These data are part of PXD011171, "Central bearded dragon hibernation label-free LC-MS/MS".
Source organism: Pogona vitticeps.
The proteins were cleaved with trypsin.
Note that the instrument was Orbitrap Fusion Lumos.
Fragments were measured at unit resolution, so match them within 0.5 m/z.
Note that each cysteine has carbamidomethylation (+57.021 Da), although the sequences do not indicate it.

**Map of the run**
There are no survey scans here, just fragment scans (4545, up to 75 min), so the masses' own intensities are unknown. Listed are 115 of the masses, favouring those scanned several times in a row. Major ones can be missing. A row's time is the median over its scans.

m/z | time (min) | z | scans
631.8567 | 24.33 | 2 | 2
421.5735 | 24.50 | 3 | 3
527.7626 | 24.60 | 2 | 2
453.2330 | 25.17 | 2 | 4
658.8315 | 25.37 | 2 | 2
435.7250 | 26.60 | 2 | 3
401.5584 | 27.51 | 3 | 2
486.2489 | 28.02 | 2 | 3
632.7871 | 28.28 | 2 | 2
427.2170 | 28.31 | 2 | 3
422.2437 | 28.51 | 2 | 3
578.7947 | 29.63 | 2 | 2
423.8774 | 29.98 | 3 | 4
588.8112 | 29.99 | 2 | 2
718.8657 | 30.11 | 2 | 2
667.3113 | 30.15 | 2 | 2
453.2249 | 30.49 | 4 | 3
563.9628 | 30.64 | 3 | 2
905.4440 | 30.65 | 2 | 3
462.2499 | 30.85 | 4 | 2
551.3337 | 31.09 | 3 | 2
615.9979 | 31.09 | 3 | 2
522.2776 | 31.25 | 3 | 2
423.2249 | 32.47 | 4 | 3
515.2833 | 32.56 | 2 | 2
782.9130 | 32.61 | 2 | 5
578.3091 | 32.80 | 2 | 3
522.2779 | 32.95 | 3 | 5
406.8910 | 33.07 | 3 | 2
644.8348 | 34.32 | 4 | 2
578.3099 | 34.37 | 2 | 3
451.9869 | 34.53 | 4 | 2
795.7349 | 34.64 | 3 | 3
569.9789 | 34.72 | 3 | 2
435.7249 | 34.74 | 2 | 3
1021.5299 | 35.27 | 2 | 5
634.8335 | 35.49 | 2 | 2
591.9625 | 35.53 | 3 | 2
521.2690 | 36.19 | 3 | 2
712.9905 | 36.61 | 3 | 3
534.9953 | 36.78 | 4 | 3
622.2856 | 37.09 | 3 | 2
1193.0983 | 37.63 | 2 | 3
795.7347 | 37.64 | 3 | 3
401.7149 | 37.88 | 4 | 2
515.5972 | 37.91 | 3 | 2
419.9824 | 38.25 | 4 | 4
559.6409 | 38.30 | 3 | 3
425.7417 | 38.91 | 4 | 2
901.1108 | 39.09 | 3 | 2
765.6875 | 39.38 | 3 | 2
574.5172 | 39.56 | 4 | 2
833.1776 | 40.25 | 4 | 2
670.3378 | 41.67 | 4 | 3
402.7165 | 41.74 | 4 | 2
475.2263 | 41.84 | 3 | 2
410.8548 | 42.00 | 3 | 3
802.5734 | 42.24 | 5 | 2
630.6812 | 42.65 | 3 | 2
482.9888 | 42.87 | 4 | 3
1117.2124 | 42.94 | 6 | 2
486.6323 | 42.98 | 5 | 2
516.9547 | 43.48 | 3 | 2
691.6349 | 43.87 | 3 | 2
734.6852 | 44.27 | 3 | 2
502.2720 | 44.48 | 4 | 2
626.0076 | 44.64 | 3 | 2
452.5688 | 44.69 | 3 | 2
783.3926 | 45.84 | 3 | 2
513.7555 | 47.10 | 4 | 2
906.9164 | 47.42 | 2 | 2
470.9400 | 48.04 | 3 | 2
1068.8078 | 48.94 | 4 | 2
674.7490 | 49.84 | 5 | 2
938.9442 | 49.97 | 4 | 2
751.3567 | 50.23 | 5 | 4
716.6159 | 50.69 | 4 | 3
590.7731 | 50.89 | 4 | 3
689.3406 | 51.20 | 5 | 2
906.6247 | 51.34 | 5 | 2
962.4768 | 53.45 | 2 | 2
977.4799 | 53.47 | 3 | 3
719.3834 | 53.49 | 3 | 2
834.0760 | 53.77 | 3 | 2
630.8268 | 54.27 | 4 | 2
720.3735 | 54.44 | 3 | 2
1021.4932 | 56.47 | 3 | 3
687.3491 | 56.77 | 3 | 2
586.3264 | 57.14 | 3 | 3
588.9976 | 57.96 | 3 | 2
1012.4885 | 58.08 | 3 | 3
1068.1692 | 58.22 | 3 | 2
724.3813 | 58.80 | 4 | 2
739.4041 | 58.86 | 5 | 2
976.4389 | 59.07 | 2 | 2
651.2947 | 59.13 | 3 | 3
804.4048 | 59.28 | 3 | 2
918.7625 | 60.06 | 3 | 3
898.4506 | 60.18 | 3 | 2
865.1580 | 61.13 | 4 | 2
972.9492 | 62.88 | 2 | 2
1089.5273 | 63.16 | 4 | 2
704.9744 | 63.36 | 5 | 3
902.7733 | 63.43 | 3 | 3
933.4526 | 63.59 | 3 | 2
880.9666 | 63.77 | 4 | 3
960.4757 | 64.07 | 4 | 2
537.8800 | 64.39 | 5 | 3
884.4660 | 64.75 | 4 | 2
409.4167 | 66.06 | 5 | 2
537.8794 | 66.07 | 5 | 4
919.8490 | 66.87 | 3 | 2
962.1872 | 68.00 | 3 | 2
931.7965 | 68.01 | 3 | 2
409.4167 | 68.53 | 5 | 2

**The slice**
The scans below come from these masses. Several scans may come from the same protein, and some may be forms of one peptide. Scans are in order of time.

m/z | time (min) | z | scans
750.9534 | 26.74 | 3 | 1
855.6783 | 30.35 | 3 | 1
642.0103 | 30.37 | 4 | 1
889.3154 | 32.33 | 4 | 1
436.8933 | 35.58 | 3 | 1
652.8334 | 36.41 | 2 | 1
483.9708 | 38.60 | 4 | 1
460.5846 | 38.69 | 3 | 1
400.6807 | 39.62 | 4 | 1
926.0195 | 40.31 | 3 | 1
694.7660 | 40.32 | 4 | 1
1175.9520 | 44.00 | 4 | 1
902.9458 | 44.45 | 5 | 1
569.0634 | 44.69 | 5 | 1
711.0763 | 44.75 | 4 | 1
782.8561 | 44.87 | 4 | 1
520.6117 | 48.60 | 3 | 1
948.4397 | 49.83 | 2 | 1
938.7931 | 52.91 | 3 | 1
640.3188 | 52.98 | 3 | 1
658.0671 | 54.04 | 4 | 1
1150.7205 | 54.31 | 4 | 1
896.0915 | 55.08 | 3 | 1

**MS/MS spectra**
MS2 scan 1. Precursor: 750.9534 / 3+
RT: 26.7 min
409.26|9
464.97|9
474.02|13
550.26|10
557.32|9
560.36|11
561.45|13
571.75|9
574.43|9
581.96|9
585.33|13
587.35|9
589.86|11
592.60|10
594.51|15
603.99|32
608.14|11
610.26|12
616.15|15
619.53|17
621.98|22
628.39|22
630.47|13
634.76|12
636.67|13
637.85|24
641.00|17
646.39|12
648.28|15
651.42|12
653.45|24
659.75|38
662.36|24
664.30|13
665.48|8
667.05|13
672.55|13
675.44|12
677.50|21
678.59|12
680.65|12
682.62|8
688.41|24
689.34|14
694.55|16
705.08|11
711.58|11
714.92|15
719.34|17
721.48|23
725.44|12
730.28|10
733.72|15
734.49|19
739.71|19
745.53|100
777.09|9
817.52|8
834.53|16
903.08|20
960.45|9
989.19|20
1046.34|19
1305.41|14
Call: CDGDHDCADGSDEKECKPR
Confidence in the match: fairly confident, 90%
Protein: Prolow-density lipoprotein receptor-related protein 1 isoform X1 (LRP1, A0A6J0SDP0)
Explained peaks: 560.36 = y4; 585.33 = b5; 659.75 = y17+++; 817.52 = y6; 1046.34 = b9; 1305.41 = b12

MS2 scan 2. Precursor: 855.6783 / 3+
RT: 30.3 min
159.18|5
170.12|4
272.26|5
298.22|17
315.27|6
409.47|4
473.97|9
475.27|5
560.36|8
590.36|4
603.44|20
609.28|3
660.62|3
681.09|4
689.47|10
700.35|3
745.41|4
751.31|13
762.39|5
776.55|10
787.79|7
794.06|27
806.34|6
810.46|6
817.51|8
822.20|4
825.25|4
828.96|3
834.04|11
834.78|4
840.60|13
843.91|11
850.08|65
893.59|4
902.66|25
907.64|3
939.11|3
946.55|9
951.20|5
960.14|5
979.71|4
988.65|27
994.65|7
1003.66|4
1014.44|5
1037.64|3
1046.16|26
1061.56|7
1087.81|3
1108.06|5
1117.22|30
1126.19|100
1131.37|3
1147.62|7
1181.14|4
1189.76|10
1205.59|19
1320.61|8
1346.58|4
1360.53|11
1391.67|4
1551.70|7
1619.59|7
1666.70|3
Compared with scan 1, this peptide measures about 314.17 Da heavier. Recurring here: that scan's y4 and y6. Shifted by that mass: that scan's b9 to 1360.53 (b11 here), b12 to 1619.59 (b14 here).
Call: WKCDGDHDCADGSDEKECKPR
Confidence in the match: confident, 99%
Protein: Prolow-density lipoprotein receptor-related protein 1 isoform X1 (LRP1, A0A6J0SDP0)
Explained peaks: 272.26 = y2; 298.22 = b2-NH3; 315.27 = b2; 409.47 = y6++; 473.97 = y7++; 475.27 = b3; 560.36 = y4; 590.36 = b4; 603.44 = y10++; 689.47 = y5; 700.35 = b12-H2O++; 751.31 = y19+++; 762.39 = b6; 776.55 = y13++; 794.06 = y20+++; 810.46 = b14++; 817.51 = y6; 834.04 = y14++; 850.08 = precursor-H2O+++; 893.59 = y15-H2O++; 902.66 = y15++; 939.11 = b16++; 946.55 = y7; 960.14 = y16++; 988.65 = y17++; 1003.66 = b17++; 1014.44 = b8; 1046.16 = y18++; 1061.56 = y8; 1117.22 = y19-H2O++; 1126.19 = y19++; 1147.62 = b19++; 1181.14 = y20-H2O++; 1189.76 = y20++; 1205.59 = y10; 1320.61 = y11; 1360.53 = b11; 1391.67 = y12; 1551.70 = y13; 1619.59 = b14; 1666.70 = y14

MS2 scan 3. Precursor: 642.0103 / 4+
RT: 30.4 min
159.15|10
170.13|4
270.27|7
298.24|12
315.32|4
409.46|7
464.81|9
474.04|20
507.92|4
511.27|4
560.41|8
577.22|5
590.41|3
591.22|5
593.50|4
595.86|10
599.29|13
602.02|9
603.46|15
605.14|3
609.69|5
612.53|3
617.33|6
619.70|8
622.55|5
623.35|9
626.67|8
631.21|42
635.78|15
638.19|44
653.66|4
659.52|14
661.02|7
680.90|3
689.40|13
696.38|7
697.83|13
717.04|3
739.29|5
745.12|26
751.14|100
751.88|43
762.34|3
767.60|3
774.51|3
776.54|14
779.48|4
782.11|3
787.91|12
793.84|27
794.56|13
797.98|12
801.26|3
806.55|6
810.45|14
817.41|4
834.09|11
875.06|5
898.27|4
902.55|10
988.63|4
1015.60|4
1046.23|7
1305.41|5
Same neutral mass as scan 2, in a different charge state and at about the same time. The peaks in common include scan 2's y10++, y13++, y14++, y15++, y17++, y18++, y19+++ and y20+++.
Call: WKCDGDHDCADGSDEKECKPR
Confidence in the match: confident, 99%
Protein: Prolow-density lipoprotein receptor-related protein 1 isoform X1 (LRP1, A0A6J0SDP0)
Explained peaks: 159.15 = W immonium; 298.24 = b2-NH3; 315.32 = b2; 409.46 = y6++; 464.81 = y12+++; 474.04 = y7++; 507.92 = b8++; 560.41 = y4; 590.41 = b4; 602.02 = y15+++; 603.46 = y10++; 623.35 = b10++; 659.52 = y17+++; 661.02 = y11++; 680.90 = b11++; 689.40 = y5; 696.38 = y12++; 697.83 = y18+++; 745.12 = b6-NH3 or y19-H2O+++; 751.14 = y19+++; 762.34 = b6; 776.54 = y13++; 793.84 = y20+++; 797.98 = b20+++; 801.26 = b14-H2O++; 810.45 = b14++; 817.41 = y6; 834.09 = y14++; 875.06 = b15++; 902.55 = y15++; 988.63 = y17++; 1046.23 = y18++

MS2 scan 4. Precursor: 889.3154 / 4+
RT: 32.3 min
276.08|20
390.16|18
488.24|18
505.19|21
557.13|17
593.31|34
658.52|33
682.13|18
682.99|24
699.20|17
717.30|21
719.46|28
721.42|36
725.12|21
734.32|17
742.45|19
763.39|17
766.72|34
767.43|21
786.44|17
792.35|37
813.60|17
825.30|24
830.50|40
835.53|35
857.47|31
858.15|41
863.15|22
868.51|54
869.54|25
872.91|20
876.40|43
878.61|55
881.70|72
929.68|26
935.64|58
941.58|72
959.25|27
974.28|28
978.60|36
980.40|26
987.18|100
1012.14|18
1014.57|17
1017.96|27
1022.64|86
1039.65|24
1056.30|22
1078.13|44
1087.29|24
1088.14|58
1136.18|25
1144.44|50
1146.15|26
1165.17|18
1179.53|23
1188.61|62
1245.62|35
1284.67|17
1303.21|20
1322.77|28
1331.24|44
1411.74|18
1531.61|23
Call: CDNDNDCGDNSDEAGCSHSCSSNQFKCNSGR
Confidence in the match: confident, 99%
Protein: Prolow-density lipoprotein receptor-related protein 1 isoform X1 (LRP1, A0A6J0SDP0)
Explained peaks: 276.08 = b2; 390.16 = b3; 488.24 = b4-NH3; 505.19 = b4; 593.31 = y5; 658.52 = y17+++; 682.13 = y18+++; 717.30 = b6-NH3; 721.42 = y6; 725.12 = y19+++; 734.32 = b6; 763.39 = y20+++; 766.72 = y13++; 830.50 = y22+++; 868.51 = y7; 869.54 = y7 13C; 878.61 = y15++; 987.18 = y17++; 1022.64 = y18++; 1087.29 = y19++; 1144.44 = y20++; 1284.67 = y11; 1331.24 = y24++; 1531.61 = y13

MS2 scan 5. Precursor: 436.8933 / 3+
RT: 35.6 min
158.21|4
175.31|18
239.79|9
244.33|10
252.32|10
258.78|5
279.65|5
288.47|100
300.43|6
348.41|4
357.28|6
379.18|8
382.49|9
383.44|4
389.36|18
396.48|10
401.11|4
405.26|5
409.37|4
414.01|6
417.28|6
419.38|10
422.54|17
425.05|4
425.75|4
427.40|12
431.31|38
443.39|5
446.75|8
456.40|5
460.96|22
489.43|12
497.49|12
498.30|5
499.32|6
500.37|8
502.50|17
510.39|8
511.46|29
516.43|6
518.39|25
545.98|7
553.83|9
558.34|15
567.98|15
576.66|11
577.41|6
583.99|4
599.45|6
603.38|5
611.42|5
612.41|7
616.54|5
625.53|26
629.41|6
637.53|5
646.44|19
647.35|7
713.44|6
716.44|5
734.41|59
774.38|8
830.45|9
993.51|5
Call: RRFDSEETLR
Confidence in the match: confident, 99%
Protein: Alpha-internexin-like (LOC110079824, A0ABM5GL14)
Explained peaks: 158.21 = y1-NH3; 175.31 = y1; 288.47 = y2 or b4++; 389.36 = y3; 396.48 = b6++; 431.31 = precursor-H2O+++; 443.39 = b3-NH3; 460.96 = b7++; 500.37 = y4-H2O; 502.50 = b8-H2O++; 511.46 = b8++; 518.39 = y4; 558.34 = b4-NH3; 567.98 = b9++ or y9-H2O++; 734.41 = y6

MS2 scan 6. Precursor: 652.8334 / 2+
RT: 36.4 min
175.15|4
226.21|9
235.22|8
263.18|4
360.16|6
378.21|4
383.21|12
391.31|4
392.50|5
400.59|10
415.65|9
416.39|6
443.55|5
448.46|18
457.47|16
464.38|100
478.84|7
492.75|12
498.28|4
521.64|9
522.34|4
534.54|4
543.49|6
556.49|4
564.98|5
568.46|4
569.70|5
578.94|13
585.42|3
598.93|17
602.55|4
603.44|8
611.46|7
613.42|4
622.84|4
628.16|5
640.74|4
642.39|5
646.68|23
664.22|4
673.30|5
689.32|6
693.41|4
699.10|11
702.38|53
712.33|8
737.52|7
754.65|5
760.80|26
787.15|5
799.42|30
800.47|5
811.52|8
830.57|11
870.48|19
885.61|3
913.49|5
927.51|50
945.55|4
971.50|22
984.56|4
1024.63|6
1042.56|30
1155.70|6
Call: VYDPKGGLDNAR
Confidence in the match: confident, 99%
Protein: Glutamine synthetase (GLUL, A0A6J0TCX9)
Explained peaks: 175.15 = y1; 235.22 = a2; 263.18 = b2; 378.21 = b3; 415.65 = y8++ or b8++; 457.47 = b4-H2O or y4-H2O; 464.38 = y9++; 585.42 = b5-H2O; 603.44 = b5; 642.39 = b6-H2O; 702.38 = y7; 830.57 = y8 or b8; 927.51 = y9; 945.55 = b9; 1024.63 = y10-H2O; 1042.56 = y10

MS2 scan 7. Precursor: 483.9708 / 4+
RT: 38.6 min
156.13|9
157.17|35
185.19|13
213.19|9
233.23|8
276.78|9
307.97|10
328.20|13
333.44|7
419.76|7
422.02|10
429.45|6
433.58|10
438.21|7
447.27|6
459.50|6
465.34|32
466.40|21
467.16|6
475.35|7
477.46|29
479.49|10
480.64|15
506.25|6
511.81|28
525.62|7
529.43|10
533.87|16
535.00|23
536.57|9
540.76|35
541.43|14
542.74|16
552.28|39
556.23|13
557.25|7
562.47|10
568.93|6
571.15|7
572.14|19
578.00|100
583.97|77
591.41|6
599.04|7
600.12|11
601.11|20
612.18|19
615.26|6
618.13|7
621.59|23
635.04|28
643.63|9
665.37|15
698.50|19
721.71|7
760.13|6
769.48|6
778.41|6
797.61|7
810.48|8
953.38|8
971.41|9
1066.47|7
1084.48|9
Call: ALESHCRADDLISHDGH
Confidence in the match: confident, 99%
Protein: Serine/threonine protein phosphatase 2A regulatory subunit (PPP2R5C, A0A6J0TLX9)
Explained peaks: 156.13 = y1; 157.17 = a2; 185.19 = b2; 213.19 = y2; 233.23 = y4++; 276.78 = y5++; 328.20 = y3; 333.44 = y6++; 438.21 = y8-H2O++; 465.34 = y4; 479.49 = precursor-H2O++++; 511.81 = b9-H2O++ or y13+++; 552.28 = y5; 583.97 = y15+++; 621.59 = y16+++; 635.04 = b11++; 665.37 = y6; 698.50 = y12++ or b6; 778.41 = y7; 810.48 = y14++

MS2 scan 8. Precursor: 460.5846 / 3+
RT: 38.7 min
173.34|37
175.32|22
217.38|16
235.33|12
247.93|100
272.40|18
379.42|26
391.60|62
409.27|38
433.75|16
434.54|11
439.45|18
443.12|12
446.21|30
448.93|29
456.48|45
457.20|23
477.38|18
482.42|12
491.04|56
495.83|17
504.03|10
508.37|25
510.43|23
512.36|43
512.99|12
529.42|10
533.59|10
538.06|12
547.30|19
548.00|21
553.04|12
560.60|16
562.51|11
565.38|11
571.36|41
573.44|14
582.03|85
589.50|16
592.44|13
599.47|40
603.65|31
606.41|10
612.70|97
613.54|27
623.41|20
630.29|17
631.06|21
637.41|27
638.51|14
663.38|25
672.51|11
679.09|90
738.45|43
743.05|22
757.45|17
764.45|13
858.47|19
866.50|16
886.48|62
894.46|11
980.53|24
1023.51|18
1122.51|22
Call: SIRLETGEYRR
Confidence in the match: confident, 99%
Protein: Alpha-internexin-like (LOC110079824, A0ABM5GL14)
Explained peaks: 247.93 = y3++; 379.42 = b7++; 391.60 = y6++; 512.36 = y8++; 599.47 = b5; 603.65 = b10++; 623.41 = y4; 757.45 = b7; 886.48 = b8; 1023.51 = y8

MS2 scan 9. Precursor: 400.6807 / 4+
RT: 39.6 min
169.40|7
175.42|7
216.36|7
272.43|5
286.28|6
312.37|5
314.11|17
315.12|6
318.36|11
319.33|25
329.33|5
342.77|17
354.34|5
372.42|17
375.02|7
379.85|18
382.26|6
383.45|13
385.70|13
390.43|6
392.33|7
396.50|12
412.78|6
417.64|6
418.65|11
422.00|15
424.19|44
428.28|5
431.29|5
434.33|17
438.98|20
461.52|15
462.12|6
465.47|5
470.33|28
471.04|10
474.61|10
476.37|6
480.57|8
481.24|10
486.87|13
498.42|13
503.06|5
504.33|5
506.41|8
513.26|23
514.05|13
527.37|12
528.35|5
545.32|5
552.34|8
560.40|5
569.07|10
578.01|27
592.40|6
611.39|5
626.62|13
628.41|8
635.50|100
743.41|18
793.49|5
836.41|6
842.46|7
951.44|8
Call: CGLDEFRCKDSGR
Confidence in the match: confident, 99%
Protein: Prolow-density lipoprotein receptor-related protein 1 isoform X1 (LRP1, A0A6J0SDP0)
Explained peaks: 319.33 = y3; 342.77 = y8+++; 385.70 = y9+++; 396.50 = precursor-H2O++++; 424.19 = y10+++; 434.33 = y4; 513.26 = y8++; 545.32 = y5-NH3; 578.01 = y9++; 635.50 = y10++

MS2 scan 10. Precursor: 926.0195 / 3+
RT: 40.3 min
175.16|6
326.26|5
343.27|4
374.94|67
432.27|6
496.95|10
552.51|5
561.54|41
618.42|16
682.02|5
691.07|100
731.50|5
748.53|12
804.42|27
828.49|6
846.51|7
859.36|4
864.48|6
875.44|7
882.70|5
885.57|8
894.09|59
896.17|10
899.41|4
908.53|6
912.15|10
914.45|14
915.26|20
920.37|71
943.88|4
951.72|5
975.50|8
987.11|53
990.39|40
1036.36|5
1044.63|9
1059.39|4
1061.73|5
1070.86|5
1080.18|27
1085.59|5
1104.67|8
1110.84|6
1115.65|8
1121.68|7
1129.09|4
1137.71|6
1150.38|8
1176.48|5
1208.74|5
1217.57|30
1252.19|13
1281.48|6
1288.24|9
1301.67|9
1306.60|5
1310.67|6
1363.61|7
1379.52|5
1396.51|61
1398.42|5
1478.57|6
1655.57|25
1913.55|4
Call: WRCDADADCMDGSDEEDCGTRVR
Confidence in the match: confident, 99%
Protein: Prolow-density lipoprotein receptor-related protein 1 isoform X1 (LRP1, A0A6J0SDP0)
Explained peaks: 175.16 = y1; 326.26 = b2-NH3; 343.27 = b2; 374.94 = y6++; 432.27 = y7++; 496.95 = y8++; 561.54 = y9++; 618.42 = b4; 682.02 = y12-H2O++; 691.07 = y12++; 731.50 = y6-NH3; 748.53 = y6 or y13++; 804.42 = b6; 828.49 = b14++; 846.51 = y7-NH3; 875.44 = b7; 894.09 = y15++; 920.37 = precursor-H2O+++; 951.72 = y16++; 975.50 = y8-NH3; 987.11 = y17++; 990.39 = b8; 1044.63 = y18++; 1080.18 = y19++; 1104.67 = y9-NH3; 1121.68 = y9; 1137.71 = y20++; 1150.38 = b9; 1217.57 = y21++; 1252.19 = b21++; 1281.48 = b10; 1301.67 = b22++; 1306.60 = y11-NH3; 1363.61 = y12-NH3; 1379.52 = b11-NH3; 1396.51 = b11; 1478.57 = y13-NH3; 1655.57 = b14; 1913.55 = b16

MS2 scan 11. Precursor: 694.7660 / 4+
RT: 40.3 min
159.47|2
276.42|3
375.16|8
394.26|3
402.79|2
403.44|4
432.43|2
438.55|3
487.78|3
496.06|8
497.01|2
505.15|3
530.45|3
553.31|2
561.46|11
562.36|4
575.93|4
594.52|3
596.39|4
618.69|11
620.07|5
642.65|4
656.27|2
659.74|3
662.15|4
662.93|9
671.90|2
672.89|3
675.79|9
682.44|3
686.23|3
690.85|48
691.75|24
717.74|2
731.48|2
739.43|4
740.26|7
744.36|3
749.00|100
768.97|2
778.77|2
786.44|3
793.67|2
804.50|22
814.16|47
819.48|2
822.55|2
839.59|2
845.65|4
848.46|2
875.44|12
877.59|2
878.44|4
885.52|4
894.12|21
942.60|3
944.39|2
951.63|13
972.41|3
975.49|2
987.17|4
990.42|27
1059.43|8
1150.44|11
Same neutral mass as scan 10, at another charge and at about the same time. Shared peaks include that scan's b8, b9, y6++, y9++, y12++, y15++, y16++ and y17++.
Call: WRCDADADCMDGSDEEDCGTRVR
Confidence in the match: confident, 99%
Protein: Prolow-density lipoprotein receptor-related protein 1 isoform X1 (LRP1, A0A6J0SDP0)
Explained peaks: 375.16 = y6++; 402.79 = b6++; 561.46 = y9++; 618.69 = y10++; 690.85 = y12++; 731.48 = y6-NH3; 786.44 = b6-H2O; 804.50 = b6; 814.16 = y14++; 875.44 = b7; 894.12 = y15++; 951.63 = y16++; 972.41 = b8-H2O; 975.49 = y8-NH3; 987.17 = y17++; 990.42 = b8; 1150.44 = b9

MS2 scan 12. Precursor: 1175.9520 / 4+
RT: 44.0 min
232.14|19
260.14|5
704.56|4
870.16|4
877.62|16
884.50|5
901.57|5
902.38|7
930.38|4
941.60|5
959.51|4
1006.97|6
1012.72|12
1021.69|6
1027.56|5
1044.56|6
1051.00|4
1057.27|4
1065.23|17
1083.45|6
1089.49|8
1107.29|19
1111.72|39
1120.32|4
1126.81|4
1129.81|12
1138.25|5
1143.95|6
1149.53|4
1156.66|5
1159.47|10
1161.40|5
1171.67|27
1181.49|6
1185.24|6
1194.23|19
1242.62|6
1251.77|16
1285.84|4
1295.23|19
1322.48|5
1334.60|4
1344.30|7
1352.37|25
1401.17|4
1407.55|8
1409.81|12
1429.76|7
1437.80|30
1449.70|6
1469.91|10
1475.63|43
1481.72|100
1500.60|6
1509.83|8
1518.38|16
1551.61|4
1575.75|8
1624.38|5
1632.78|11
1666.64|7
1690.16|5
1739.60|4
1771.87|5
Call: CVPGRWQCDYDNDCGDNSDEESCKPRPCSESEFSCANGR
Confidence in the match: confident, 99%
Protein: Prolow-density lipoprotein receptor-related protein 1 isoform X1 (LRP1, A0A6J0SDP0)
Explained peaks: 232.14 = y2; 260.14 = b2; 877.62 = y15++; 884.50 = b7; 941.60 = y16++; 1012.72 = y26+++; 1021.69 = y17++; 1044.56 = b8; 1051.00 = y27+++; 1065.23 = y18++; 1129.81 = y19++; 1156.66 = y10; 1159.47 = b9; 1171.67 = precursor-H2O++++; 1194.23 = y20++; 1242.62 = y21-H2O++; 1251.77 = y21++; 1295.23 = y22++; 1322.48 = b10; 1352.37 = y23++; 1409.81 = y24++; 1437.80 = b11 or y25++; 1475.63 = y37-H2O+++ or y37-NH3+++; 1481.72 = y37+++; 1500.60 = y13; 1518.38 = y26++; 1551.61 = b12; 1575.75 = y27++; 1632.78 = y28++; 1666.64 = b13; 1690.16 = y29++; 1771.87 = y30++

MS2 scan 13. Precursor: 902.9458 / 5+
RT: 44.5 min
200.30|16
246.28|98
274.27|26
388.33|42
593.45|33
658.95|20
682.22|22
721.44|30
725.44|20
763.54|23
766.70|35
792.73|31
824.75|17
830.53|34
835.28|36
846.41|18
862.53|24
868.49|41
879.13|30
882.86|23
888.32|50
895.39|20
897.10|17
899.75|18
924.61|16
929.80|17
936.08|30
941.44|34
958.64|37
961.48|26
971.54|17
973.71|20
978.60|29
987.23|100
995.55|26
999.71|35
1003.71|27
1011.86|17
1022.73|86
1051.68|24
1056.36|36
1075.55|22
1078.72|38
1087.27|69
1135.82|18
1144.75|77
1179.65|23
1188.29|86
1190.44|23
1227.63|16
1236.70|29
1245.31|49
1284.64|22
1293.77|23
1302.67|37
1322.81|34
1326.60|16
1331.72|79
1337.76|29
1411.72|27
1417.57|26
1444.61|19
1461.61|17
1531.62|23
Compared with scan 4, the neutral mass is about 956.46 Da heavier. Shared peaks include scan 4's y13++, y17++, y18++, y19++, y19+++, y20++, y20+++ and y22+++. Moved by the same mass: scan 4's b4 to 1461.61 (b11 here).
Call: CININWRCDNDNDCGDNSDEAGCSHSCSSNQFKCNSGR
Confidence in the match: confident, 99%
Protein: Prolow-density lipoprotein receptor-related protein 1 isoform X1 (LRP1, A0A6J0SDP0)
Explained peaks: 246.28 = a2; 274.27 = b2; 388.33 = b3; 593.45 = y5; 721.44 = y6; 725.44 = y19+++; 763.54 = y20+++; 766.70 = y13++; 792.73 = y21+++; 830.53 = y22+++; 835.28 = y14++; 868.49 = y7; 899.75 = precursor-H2O^5; 941.44 = y25+++; 958.64 = y16++; 978.60 = y8-H2O; 987.23 = y17++; 1022.73 = y18++; 1087.27 = y19++; 1144.75 = y20++; 1188.29 = y21++; 1245.31 = y22++; 1284.64 = y11; 1293.77 = y23-H2O++ or y33-H2O+++; 1302.67 = y23++; 1337.76 = y34+++; 1444.61 = y12 or b11-NH3; 1461.61 = b11; 1531.62 = y13

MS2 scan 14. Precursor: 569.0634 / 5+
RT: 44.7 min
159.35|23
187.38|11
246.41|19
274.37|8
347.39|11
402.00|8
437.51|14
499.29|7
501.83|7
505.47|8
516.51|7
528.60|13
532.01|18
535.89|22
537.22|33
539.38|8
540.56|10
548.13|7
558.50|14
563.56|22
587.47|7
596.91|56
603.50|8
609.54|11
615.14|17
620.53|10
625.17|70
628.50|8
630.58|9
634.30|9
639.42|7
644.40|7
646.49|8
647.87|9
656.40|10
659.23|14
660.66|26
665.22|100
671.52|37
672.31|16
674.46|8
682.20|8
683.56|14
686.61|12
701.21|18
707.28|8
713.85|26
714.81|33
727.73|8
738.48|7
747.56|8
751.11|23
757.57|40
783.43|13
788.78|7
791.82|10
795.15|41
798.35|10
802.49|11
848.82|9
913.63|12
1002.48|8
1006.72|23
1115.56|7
Call: DACIIEKGEENCGHLIEAHKACMR
Confidence in the match: confident, 99%
Protein: Cytochrome c oxidase copper chaperone (COX17, A0A6J0TGD8)
Explained peaks: 437.51 = y7++; 501.83 = y8++; 528.60 = y13+++; 537.22 = y4; 558.50 = y9++; 609.54 = y15+++; 630.58 = b11++; 665.22 = y5; 671.52 = y17+++; 683.56 = y11++; 791.82 = y13++; 795.15 = y20+++; 798.35 = b14-H2O++; 802.49 = y6; 848.82 = y14++; 913.63 = y15++; 1002.48 = y8; 1006.72 = y17++; 1115.56 = y9

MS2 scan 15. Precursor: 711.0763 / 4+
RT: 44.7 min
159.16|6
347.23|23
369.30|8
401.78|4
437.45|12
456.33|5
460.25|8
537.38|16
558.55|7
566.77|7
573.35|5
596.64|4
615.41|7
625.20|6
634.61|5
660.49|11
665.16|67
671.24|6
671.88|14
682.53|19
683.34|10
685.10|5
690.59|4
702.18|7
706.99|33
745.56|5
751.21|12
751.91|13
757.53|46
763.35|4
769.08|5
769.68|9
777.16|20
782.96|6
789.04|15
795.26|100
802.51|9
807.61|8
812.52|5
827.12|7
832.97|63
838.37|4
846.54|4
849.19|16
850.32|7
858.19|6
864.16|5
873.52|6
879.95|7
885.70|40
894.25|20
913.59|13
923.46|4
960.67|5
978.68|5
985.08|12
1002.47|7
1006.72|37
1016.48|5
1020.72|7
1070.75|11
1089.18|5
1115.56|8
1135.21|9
Same neutral mass as scan 14, at another charge and at about the same time. Recurring here: that scan's y6, y7++, y8, y9, y9++, y14++, y15++ and y17++.
Call: DACIIEKGEENCGHLIEAHKACMR
Confidence in the match: confident, 99%
Protein: Cytochrome c oxidase copper chaperone (COX17, A0A6J0TGD8)
Explained peaks: 159.16 = a2; 347.23 = b3; 401.78 = y6++; 437.45 = y7++; 460.25 = b4; 537.38 = y4; 558.55 = y9++; 573.35 = b5; 665.16 = y5; 706.99 = precursor-H2O++++; 802.51 = y6; 807.61 = b14++; 812.52 = b7-H2O; 849.19 = y14++; 864.16 = b15++; 873.52 = y7; 913.59 = y15++; 985.08 = b17++; 1002.47 = y8; 1006.72 = y17++; 1016.48 = b9; 1020.72 = b18++; 1070.75 = y18++; 1089.18 = b19++; 1115.56 = y9; 1135.21 = y19++

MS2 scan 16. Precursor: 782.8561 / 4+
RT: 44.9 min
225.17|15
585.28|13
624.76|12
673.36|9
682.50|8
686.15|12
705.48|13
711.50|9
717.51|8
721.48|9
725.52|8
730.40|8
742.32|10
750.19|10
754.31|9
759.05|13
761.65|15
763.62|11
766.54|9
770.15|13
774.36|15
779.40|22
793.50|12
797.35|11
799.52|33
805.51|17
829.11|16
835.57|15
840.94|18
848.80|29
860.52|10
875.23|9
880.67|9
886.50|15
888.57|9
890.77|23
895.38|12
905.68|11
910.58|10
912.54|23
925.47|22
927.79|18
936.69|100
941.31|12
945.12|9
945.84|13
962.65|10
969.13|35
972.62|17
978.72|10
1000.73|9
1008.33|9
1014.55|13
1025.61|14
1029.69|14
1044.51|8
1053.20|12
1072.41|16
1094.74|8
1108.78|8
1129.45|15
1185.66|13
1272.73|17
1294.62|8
Call: SHACEPDQFGKPGGCSDICLLGNSHKTR
Confidence in the match: confident, 99%
Protein: Prolow-density lipoprotein receptor-related protein 1 isoform X1 (LRP1, A0A6J0SDP0)
Explained peaks: 225.17 = b2; 585.28 = b5; 682.50 = b6; 725.52 = y6-NH3; 742.32 = y6; 797.35 = b7; 799.52 = y7; 912.54 = y8; 925.47 = b8; 936.69 = y17++; 969.13 = y26+++; 972.62 = b18++; 1000.73 = y18++; 1025.61 = y9; 1072.41 = b9; 1108.78 = b20++; 1129.45 = b10; 1185.66 = y10; 1272.73 = y23++; 1294.62 = b24++

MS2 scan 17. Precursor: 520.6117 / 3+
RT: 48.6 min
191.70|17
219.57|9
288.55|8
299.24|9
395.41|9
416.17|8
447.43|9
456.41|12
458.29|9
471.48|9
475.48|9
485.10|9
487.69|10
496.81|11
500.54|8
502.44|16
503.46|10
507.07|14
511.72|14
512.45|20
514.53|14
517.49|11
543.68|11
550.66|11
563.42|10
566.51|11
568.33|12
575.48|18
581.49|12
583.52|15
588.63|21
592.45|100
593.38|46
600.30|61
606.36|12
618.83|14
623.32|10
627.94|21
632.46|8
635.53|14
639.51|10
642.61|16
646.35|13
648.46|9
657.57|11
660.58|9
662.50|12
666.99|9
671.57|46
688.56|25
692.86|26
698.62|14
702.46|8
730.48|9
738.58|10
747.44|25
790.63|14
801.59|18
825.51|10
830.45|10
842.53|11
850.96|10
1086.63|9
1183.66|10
Call: SMSAPGDLLIKQGSR
Confidence in the match: confident, 99%
Protein: Calcium/calmodulin-dependent protein kinase kinase 1 isoform X1 (CAMKK1, A0ABM5EN35)
Explained peaks: 447.43 = y4; 458.29 = y8++; 575.48 = y5; 592.45 = y11++; 627.94 = y12++; 646.35 = b7; 671.57 = y13++; 688.56 = y6; 801.59 = y7; 1086.63 = y10; 1183.66 = y11

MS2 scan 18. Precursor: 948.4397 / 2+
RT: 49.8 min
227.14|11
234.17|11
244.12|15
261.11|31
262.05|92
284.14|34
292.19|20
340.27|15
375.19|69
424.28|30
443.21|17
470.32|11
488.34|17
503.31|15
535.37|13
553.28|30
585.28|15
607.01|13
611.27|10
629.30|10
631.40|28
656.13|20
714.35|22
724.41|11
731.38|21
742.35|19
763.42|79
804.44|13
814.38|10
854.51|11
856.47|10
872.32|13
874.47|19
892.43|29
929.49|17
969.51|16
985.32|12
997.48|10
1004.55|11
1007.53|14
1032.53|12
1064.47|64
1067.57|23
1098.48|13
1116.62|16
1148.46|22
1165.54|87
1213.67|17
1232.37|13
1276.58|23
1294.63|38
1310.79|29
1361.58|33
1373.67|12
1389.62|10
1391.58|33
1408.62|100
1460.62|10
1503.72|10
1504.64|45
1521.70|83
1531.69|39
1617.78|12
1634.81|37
Call: TCILNETGDEPIEYKN
Confidence in the match: confident, 99%
Protein: Glutamine synthetase (GLUL, A0A6J0TCX9)
Explained peaks: 234.17 = a2; 244.12 = b2-H2O or y2-NH3; 261.11 = y2; 262.05 = b2; 375.19 = b3; 424.28 = y3; 470.32 = b4-H2O; 488.34 = b4; 553.28 = y4; 585.28 = b5-NH3; 714.35 = b6-NH3; 731.38 = b6; 763.42 = y6; 804.44 = a7; 814.38 = b7-H2O; 872.32 = b8-NH3; 874.47 = y7-H2O; 892.43 = y7; 1004.55 = b9; 1007.53 = y8; 1064.47 = y9; 1165.54 = y10; 1276.58 = y11-H2O; 1294.63 = y11; 1391.58 = y12-NH3; 1408.62 = y12; 1503.72 = y13-H2O; 1504.64 = y13-NH3; 1521.70 = y13; 1617.78 = y14-NH3 or b14-H2O; 1634.81 = y14

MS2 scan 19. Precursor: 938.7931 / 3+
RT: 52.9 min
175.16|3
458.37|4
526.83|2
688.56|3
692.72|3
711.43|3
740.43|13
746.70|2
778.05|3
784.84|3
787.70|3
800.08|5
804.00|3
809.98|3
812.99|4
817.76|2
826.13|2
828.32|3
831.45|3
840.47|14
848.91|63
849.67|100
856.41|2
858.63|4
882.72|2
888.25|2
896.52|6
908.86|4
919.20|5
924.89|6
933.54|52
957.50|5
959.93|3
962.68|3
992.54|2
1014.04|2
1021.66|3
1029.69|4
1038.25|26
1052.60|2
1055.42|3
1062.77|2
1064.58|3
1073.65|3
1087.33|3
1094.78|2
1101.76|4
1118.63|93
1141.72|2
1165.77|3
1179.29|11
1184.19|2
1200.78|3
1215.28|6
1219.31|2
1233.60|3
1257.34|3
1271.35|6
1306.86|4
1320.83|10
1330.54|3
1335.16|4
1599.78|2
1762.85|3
Call: KGYFEDRRPSANCDPYAVTEALVR
Confidence in the match: confident, 99%
Protein: Glutamine synthetase (GLUL, A0A6J0TCX9)
Explained peaks: 175.16 = y1; 458.37 = y4; 526.83 = b8++; 711.43 = b12++; 740.43 = b6; 848.91 = b14++; 858.63 = y8; 896.52 = b7; 1021.66 = y9; 1038.25 = y18++; 1052.60 = b8; 1101.76 = y10-NH3; 1118.63 = y10; 1179.29 = b20++; 1271.35 = b22++; 1320.83 = b23++; 1762.85 = y16

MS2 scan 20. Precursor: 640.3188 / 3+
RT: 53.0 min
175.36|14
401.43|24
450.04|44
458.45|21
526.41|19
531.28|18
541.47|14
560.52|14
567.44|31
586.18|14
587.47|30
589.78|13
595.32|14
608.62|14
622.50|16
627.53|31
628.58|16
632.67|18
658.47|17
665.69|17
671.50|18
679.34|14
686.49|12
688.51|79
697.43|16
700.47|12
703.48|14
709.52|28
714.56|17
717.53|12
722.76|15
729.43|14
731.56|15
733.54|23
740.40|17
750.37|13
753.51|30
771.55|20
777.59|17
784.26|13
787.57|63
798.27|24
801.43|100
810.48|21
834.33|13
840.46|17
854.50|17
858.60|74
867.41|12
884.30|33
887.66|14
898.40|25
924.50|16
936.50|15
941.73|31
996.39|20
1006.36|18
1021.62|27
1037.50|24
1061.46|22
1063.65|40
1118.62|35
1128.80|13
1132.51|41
Against scan 19, the neutral mass is about 895.42 Da lighter. The peaks in common include scan 19's y4, y8, y9 and y10. Shifted by that mass, divided by the ion's charge: that scan's b14++ to 401.43 (b7++ here), b20++ to 731.56 (b13++ here).
Call: RPSANCDPYAVTEALVR
Confidence in the match: confident, 99%
Protein: Glutamine synthetase (GLUL, A0A6J0TCX9)
Explained peaks: 401.43 = b7++; 450.04 = b8++; 458.45 = y4; 526.41 = b5; 531.28 = b9++; 587.47 = y5; 671.50 = y6-NH3; 686.49 = b6; 688.51 = y6; 697.43 = y12++; 731.56 = b13++; 787.57 = y7; 801.43 = b7; 858.60 = y8; 898.40 = b8; 1021.62 = y9; 1061.46 = b9; 1118.62 = y10; 1132.51 = b10

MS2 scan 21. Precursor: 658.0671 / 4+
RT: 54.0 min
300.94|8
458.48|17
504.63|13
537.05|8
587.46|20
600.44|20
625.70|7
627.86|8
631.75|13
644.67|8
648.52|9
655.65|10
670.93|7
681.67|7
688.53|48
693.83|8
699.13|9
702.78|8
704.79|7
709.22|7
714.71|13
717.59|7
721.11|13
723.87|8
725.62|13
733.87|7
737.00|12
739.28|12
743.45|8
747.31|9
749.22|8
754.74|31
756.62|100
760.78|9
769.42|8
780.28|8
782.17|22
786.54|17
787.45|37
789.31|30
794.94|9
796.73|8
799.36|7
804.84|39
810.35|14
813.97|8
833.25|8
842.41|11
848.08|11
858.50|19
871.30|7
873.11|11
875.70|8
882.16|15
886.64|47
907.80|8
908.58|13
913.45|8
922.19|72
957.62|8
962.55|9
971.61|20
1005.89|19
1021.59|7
Relative to scan 19, the neutral mass is about 185.12 Da lighter. Shared peaks include scan 19's y4, y8 and y9. Shifted by that mass, divided by the ion's charge: that scan's b14++ to 756.62 (b12++ here).
Call: YFEDRRPSANCDPYAVTEALVR
Confidence in the match: confident, 99%
Protein: Glutamine synthetase (GLUL, A0A6J0TCX9)
Explained peaks: 458.48 = y4; 587.46 = y5; 688.53 = y6; 699.13 = b11++; 754.74 = y13++; 756.62 = b12++; 787.45 = y7; 804.84 = b13++; 858.50 = y8; 882.16 = y16++; 886.64 = b14++; 922.19 = b15++; 962.55 = b16-H2O++; 971.61 = b16++; 1021.59 = y9

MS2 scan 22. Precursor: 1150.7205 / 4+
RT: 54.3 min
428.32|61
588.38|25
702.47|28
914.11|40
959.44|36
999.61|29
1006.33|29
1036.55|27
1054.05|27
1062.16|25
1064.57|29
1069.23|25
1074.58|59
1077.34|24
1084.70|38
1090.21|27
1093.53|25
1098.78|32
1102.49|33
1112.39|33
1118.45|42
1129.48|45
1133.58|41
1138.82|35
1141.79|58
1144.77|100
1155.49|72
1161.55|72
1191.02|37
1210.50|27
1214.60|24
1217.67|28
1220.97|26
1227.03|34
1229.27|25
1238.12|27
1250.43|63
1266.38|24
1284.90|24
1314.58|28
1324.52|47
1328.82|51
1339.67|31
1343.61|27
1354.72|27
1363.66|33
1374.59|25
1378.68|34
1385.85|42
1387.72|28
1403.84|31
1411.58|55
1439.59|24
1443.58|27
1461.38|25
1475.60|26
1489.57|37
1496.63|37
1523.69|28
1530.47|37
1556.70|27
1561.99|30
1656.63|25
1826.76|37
Call: SITFQKCEHTSLCYAPSWVCDGSNDCGDYSDEQNCPGVR
Confidence in the match: fairly confident, 90%
Protein: Prolow-density lipoprotein receptor-related protein 1 isoform X1 (LRP1, A0A6J0SDP0)
Explained peaks: 428.32 = y4; 588.38 = y5; 702.47 = y6; 914.11 = b15++; 959.44 = y8; 1074.58 = y9; 1090.21 = b18-H2O++; 1161.55 = y10; 1214.60 = b10-H2O; 1314.58 = b22++; 1324.52 = y11; 1387.72 = y24++; 1439.59 = y12; 1496.63 = y13; 1656.63 = y14; 1826.76 = b15

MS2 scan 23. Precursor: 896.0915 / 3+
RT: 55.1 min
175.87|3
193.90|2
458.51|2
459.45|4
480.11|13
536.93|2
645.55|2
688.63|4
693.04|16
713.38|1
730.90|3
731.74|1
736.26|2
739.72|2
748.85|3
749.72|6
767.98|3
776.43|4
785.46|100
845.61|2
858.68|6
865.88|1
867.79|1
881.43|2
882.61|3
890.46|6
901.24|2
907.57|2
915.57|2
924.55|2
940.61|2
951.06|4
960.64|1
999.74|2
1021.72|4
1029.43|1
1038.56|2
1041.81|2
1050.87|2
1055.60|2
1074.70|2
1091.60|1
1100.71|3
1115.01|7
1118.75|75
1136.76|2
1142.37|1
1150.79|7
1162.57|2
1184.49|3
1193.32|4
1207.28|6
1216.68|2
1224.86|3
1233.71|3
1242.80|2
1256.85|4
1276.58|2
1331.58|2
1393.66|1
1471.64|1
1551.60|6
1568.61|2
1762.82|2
Against scan 19, this peptide measures about 128.10 Da lighter. The peaks in common include that scan's y8, y10 and y16. Moved by the same mass, divided by the ion's charge: scan 19's b20++ to 1115.01 (b19++ here), b22++ to 1207.28 (b21++ here), b23++ to 1256.85 (b22++ here).
Call: GYFEDRRPSANCDPYAVTEALVR
Confidence in the match: confident, 99%
Protein: Glutamine synthetase (GLUL, A0A6J0TCX9)
Explained peaks: 688.63 = y6; 730.90 = y19+++; 858.68 = y8; 890.46 = precursor-H2O+++; 907.57 = b7-NH3; 1100.71 = y10-H2O; 1115.01 = b19++; 1118.75 = y10; 1150.79 = b20++; 1162.57 = b10-NH3; 1207.28 = b21++; 1224.86 = y21-H2O++; 1256.85 = b22++; 1762.82 = y16

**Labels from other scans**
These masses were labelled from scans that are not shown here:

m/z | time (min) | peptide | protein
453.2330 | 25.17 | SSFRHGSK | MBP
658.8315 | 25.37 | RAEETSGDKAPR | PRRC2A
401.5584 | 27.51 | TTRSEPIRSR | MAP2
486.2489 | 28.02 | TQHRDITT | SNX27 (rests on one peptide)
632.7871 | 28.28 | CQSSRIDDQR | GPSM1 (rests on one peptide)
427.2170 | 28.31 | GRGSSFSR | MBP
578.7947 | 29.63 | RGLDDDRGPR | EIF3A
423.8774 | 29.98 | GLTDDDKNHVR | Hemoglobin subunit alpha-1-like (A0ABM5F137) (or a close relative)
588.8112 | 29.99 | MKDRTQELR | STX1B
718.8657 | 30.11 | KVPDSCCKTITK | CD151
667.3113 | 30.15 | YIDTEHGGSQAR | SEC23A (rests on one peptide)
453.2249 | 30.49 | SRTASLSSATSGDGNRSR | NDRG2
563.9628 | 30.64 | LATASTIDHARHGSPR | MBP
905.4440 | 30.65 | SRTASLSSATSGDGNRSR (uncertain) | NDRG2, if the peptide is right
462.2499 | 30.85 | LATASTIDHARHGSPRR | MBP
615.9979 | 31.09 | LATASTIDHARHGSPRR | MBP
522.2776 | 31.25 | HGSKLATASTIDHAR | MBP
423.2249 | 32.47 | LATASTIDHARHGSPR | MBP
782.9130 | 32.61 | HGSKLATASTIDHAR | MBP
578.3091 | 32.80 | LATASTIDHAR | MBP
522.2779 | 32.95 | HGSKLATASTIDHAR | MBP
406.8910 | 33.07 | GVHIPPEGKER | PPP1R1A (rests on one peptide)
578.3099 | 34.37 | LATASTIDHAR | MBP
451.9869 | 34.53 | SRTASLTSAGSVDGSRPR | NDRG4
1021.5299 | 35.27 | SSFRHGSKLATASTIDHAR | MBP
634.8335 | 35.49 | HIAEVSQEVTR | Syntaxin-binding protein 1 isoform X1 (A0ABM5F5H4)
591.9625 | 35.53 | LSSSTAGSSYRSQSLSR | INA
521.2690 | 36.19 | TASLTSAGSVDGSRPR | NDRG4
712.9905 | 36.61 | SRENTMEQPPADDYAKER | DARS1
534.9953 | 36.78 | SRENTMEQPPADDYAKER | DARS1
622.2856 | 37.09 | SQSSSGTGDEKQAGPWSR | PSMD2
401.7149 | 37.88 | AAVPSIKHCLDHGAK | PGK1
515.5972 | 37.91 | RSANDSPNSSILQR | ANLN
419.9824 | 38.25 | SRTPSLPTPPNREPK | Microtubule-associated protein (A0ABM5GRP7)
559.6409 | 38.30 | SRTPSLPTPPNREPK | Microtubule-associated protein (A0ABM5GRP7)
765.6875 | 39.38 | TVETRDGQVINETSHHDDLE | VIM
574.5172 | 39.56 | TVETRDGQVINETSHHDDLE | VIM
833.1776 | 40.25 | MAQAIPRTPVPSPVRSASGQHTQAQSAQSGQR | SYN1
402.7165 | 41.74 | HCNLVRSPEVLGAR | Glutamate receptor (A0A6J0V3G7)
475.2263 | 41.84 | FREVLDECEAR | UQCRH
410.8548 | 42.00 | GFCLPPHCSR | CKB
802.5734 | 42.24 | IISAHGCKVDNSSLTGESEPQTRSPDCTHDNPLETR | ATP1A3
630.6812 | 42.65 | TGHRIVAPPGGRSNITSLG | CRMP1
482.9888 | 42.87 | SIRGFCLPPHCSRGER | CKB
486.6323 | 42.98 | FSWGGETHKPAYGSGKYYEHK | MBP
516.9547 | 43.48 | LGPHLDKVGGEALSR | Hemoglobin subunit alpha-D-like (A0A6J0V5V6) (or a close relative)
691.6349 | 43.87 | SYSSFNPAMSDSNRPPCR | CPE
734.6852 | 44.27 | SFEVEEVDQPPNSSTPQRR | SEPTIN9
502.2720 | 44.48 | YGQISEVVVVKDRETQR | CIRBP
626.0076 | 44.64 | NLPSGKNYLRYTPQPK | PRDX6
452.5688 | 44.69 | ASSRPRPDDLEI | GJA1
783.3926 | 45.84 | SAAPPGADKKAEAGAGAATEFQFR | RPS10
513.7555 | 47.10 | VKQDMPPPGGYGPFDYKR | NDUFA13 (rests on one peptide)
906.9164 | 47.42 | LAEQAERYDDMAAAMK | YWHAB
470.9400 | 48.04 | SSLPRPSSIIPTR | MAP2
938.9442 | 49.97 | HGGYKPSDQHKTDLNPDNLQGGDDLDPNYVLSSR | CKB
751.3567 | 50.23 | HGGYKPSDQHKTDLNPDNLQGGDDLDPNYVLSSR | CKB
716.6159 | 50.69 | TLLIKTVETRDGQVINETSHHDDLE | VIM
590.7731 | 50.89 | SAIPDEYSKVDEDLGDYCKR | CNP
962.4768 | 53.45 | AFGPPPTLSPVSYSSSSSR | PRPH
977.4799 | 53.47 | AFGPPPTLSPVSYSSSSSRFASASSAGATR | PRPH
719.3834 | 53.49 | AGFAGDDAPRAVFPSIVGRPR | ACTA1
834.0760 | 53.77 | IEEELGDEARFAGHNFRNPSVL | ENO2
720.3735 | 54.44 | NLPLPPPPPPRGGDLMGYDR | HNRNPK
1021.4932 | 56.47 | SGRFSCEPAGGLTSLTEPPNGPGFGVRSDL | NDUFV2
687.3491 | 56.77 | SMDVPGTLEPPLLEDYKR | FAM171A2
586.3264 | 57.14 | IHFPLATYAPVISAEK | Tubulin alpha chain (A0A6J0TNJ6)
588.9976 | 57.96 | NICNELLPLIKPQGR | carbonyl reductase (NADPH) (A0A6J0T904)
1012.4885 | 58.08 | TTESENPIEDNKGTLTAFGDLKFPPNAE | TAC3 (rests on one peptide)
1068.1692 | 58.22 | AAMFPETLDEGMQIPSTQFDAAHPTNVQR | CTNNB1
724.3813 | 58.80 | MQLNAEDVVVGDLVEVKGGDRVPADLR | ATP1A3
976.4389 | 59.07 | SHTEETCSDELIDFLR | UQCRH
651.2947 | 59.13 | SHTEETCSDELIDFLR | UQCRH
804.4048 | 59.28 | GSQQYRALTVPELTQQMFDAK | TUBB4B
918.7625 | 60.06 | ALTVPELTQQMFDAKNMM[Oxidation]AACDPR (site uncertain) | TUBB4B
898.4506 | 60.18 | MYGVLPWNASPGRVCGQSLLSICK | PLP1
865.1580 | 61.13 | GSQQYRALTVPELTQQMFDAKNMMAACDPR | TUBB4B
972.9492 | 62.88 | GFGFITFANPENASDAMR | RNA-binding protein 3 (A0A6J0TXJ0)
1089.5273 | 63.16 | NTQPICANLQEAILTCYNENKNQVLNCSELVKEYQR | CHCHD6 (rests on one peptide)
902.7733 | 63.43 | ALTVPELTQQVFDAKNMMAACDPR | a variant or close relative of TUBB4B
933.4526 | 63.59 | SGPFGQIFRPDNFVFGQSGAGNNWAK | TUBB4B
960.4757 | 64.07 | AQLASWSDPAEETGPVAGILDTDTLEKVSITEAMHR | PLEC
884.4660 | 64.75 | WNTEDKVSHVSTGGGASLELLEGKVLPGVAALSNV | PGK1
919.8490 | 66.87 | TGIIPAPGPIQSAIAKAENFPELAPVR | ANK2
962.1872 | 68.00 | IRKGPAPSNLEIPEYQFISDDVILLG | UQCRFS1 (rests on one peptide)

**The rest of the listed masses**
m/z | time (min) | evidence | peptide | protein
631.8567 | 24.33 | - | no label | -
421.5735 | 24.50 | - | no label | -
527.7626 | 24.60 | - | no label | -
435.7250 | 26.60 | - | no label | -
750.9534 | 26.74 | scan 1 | CDGDHDCADGSDEKECKPR | LRP1
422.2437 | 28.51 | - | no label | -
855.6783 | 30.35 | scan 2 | WKCDGDHDCADGSDEKECKPR | LRP1
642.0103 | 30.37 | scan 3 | WKCDGDHDCADGSDEKECKPR | LRP1
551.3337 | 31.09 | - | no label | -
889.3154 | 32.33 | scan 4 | CDNDNDCGDNSDEAGCSHSCSSNQFKCNSGR | LRP1
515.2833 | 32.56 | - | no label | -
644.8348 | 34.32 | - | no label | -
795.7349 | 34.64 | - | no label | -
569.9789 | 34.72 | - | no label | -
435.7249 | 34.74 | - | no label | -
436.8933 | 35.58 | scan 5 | RRFDSEETLR | Alpha-internexin-like (A0ABM5GL14)
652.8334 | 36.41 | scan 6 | VYDPKGGLDNAR | GLUL
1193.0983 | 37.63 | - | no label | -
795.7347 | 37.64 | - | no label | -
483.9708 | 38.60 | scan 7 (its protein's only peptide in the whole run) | ALESHCRADDLISHDGH | PPP2R5C (rests on one peptide)
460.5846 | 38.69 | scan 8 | SIRLETGEYRR | Alpha-internexin-like (A0ABM5GL14)
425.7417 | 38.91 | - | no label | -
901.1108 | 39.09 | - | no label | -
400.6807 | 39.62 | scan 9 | CGLDEFRCKDSGR | LRP1
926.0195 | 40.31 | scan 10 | WRCDADADCMDGSDEEDCGTRVR | LRP1
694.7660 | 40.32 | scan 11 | WRCDADADCMDGSDEEDCGTRVR | LRP1
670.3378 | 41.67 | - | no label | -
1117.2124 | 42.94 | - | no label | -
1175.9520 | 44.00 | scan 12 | CVPGRWQCDYDNDCGDNSDEESCKPRPCSESEFSCANGR | LRP1
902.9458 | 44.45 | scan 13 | CININWRCDNDNDCGDNSDEAGCSHSCSSNQFKCNSGR | LRP1
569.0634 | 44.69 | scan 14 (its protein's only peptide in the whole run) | DACIIEKGEENCGHLIEAHKACMR | COX17 (rests on one peptide)
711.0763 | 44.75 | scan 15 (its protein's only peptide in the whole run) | DACIIEKGEENCGHLIEAHKACMR | COX17 (rests on one peptide)
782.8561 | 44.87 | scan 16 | SHACEPDQFGKPGGCSDICLLGNSHKTR | LRP1
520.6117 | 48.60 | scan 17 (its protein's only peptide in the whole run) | SMSAPGDLLIKQGSR | CAMKK1 (rests on one peptide)
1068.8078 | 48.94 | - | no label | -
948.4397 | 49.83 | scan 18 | TCILNETGDEPIEYKN | GLUL
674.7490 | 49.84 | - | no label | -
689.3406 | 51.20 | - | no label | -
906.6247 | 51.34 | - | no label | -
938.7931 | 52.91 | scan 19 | KGYFEDRRPSANCDPYAVTEALVR | GLUL
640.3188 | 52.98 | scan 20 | RPSANCDPYAVTEALVR | GLUL
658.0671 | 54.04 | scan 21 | YFEDRRPSANCDPYAVTEALVR | GLUL
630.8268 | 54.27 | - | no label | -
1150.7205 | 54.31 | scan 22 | SITFQKCEHTSLCYAPSWVCDGSNDCGDYSDEQNCPGVR | LRP1
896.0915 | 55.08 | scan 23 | GYFEDRRPSANCDPYAVTEALVR | GLUL
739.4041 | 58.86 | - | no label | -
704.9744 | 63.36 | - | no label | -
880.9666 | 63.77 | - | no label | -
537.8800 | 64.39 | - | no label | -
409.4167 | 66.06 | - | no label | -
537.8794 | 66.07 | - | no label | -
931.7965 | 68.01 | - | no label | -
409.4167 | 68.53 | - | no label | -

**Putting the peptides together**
- Scans 1, 2, 3, 4, 9, 10, 11, 12, 13, 16 and 22: 9 peptides of Prolow-density lipoprotein receptor-related protein 1 isoform X1 (LRP1, A0A6J0SDP0). These scans cover residues 556-583, 1066-1103, 2727-2765, 3566-3578, 3620-3658, 3664-3684 and 3702-3724 of its 4619 residues.
- Scans 5 and 8: 2 peptides of Alpha-internexin-like (LOC110079824, A0ABM5GL14). These scans cover residues 175-184 and 299-309 of its 408 residues.
- Scans 6, 18, 19, 20, 21 and 23: 6 peptides of Glutamine synthetase (GLUL, A0A6J0TCX9). These scans cover residues 287-298 and 334-373 of its 373 residues.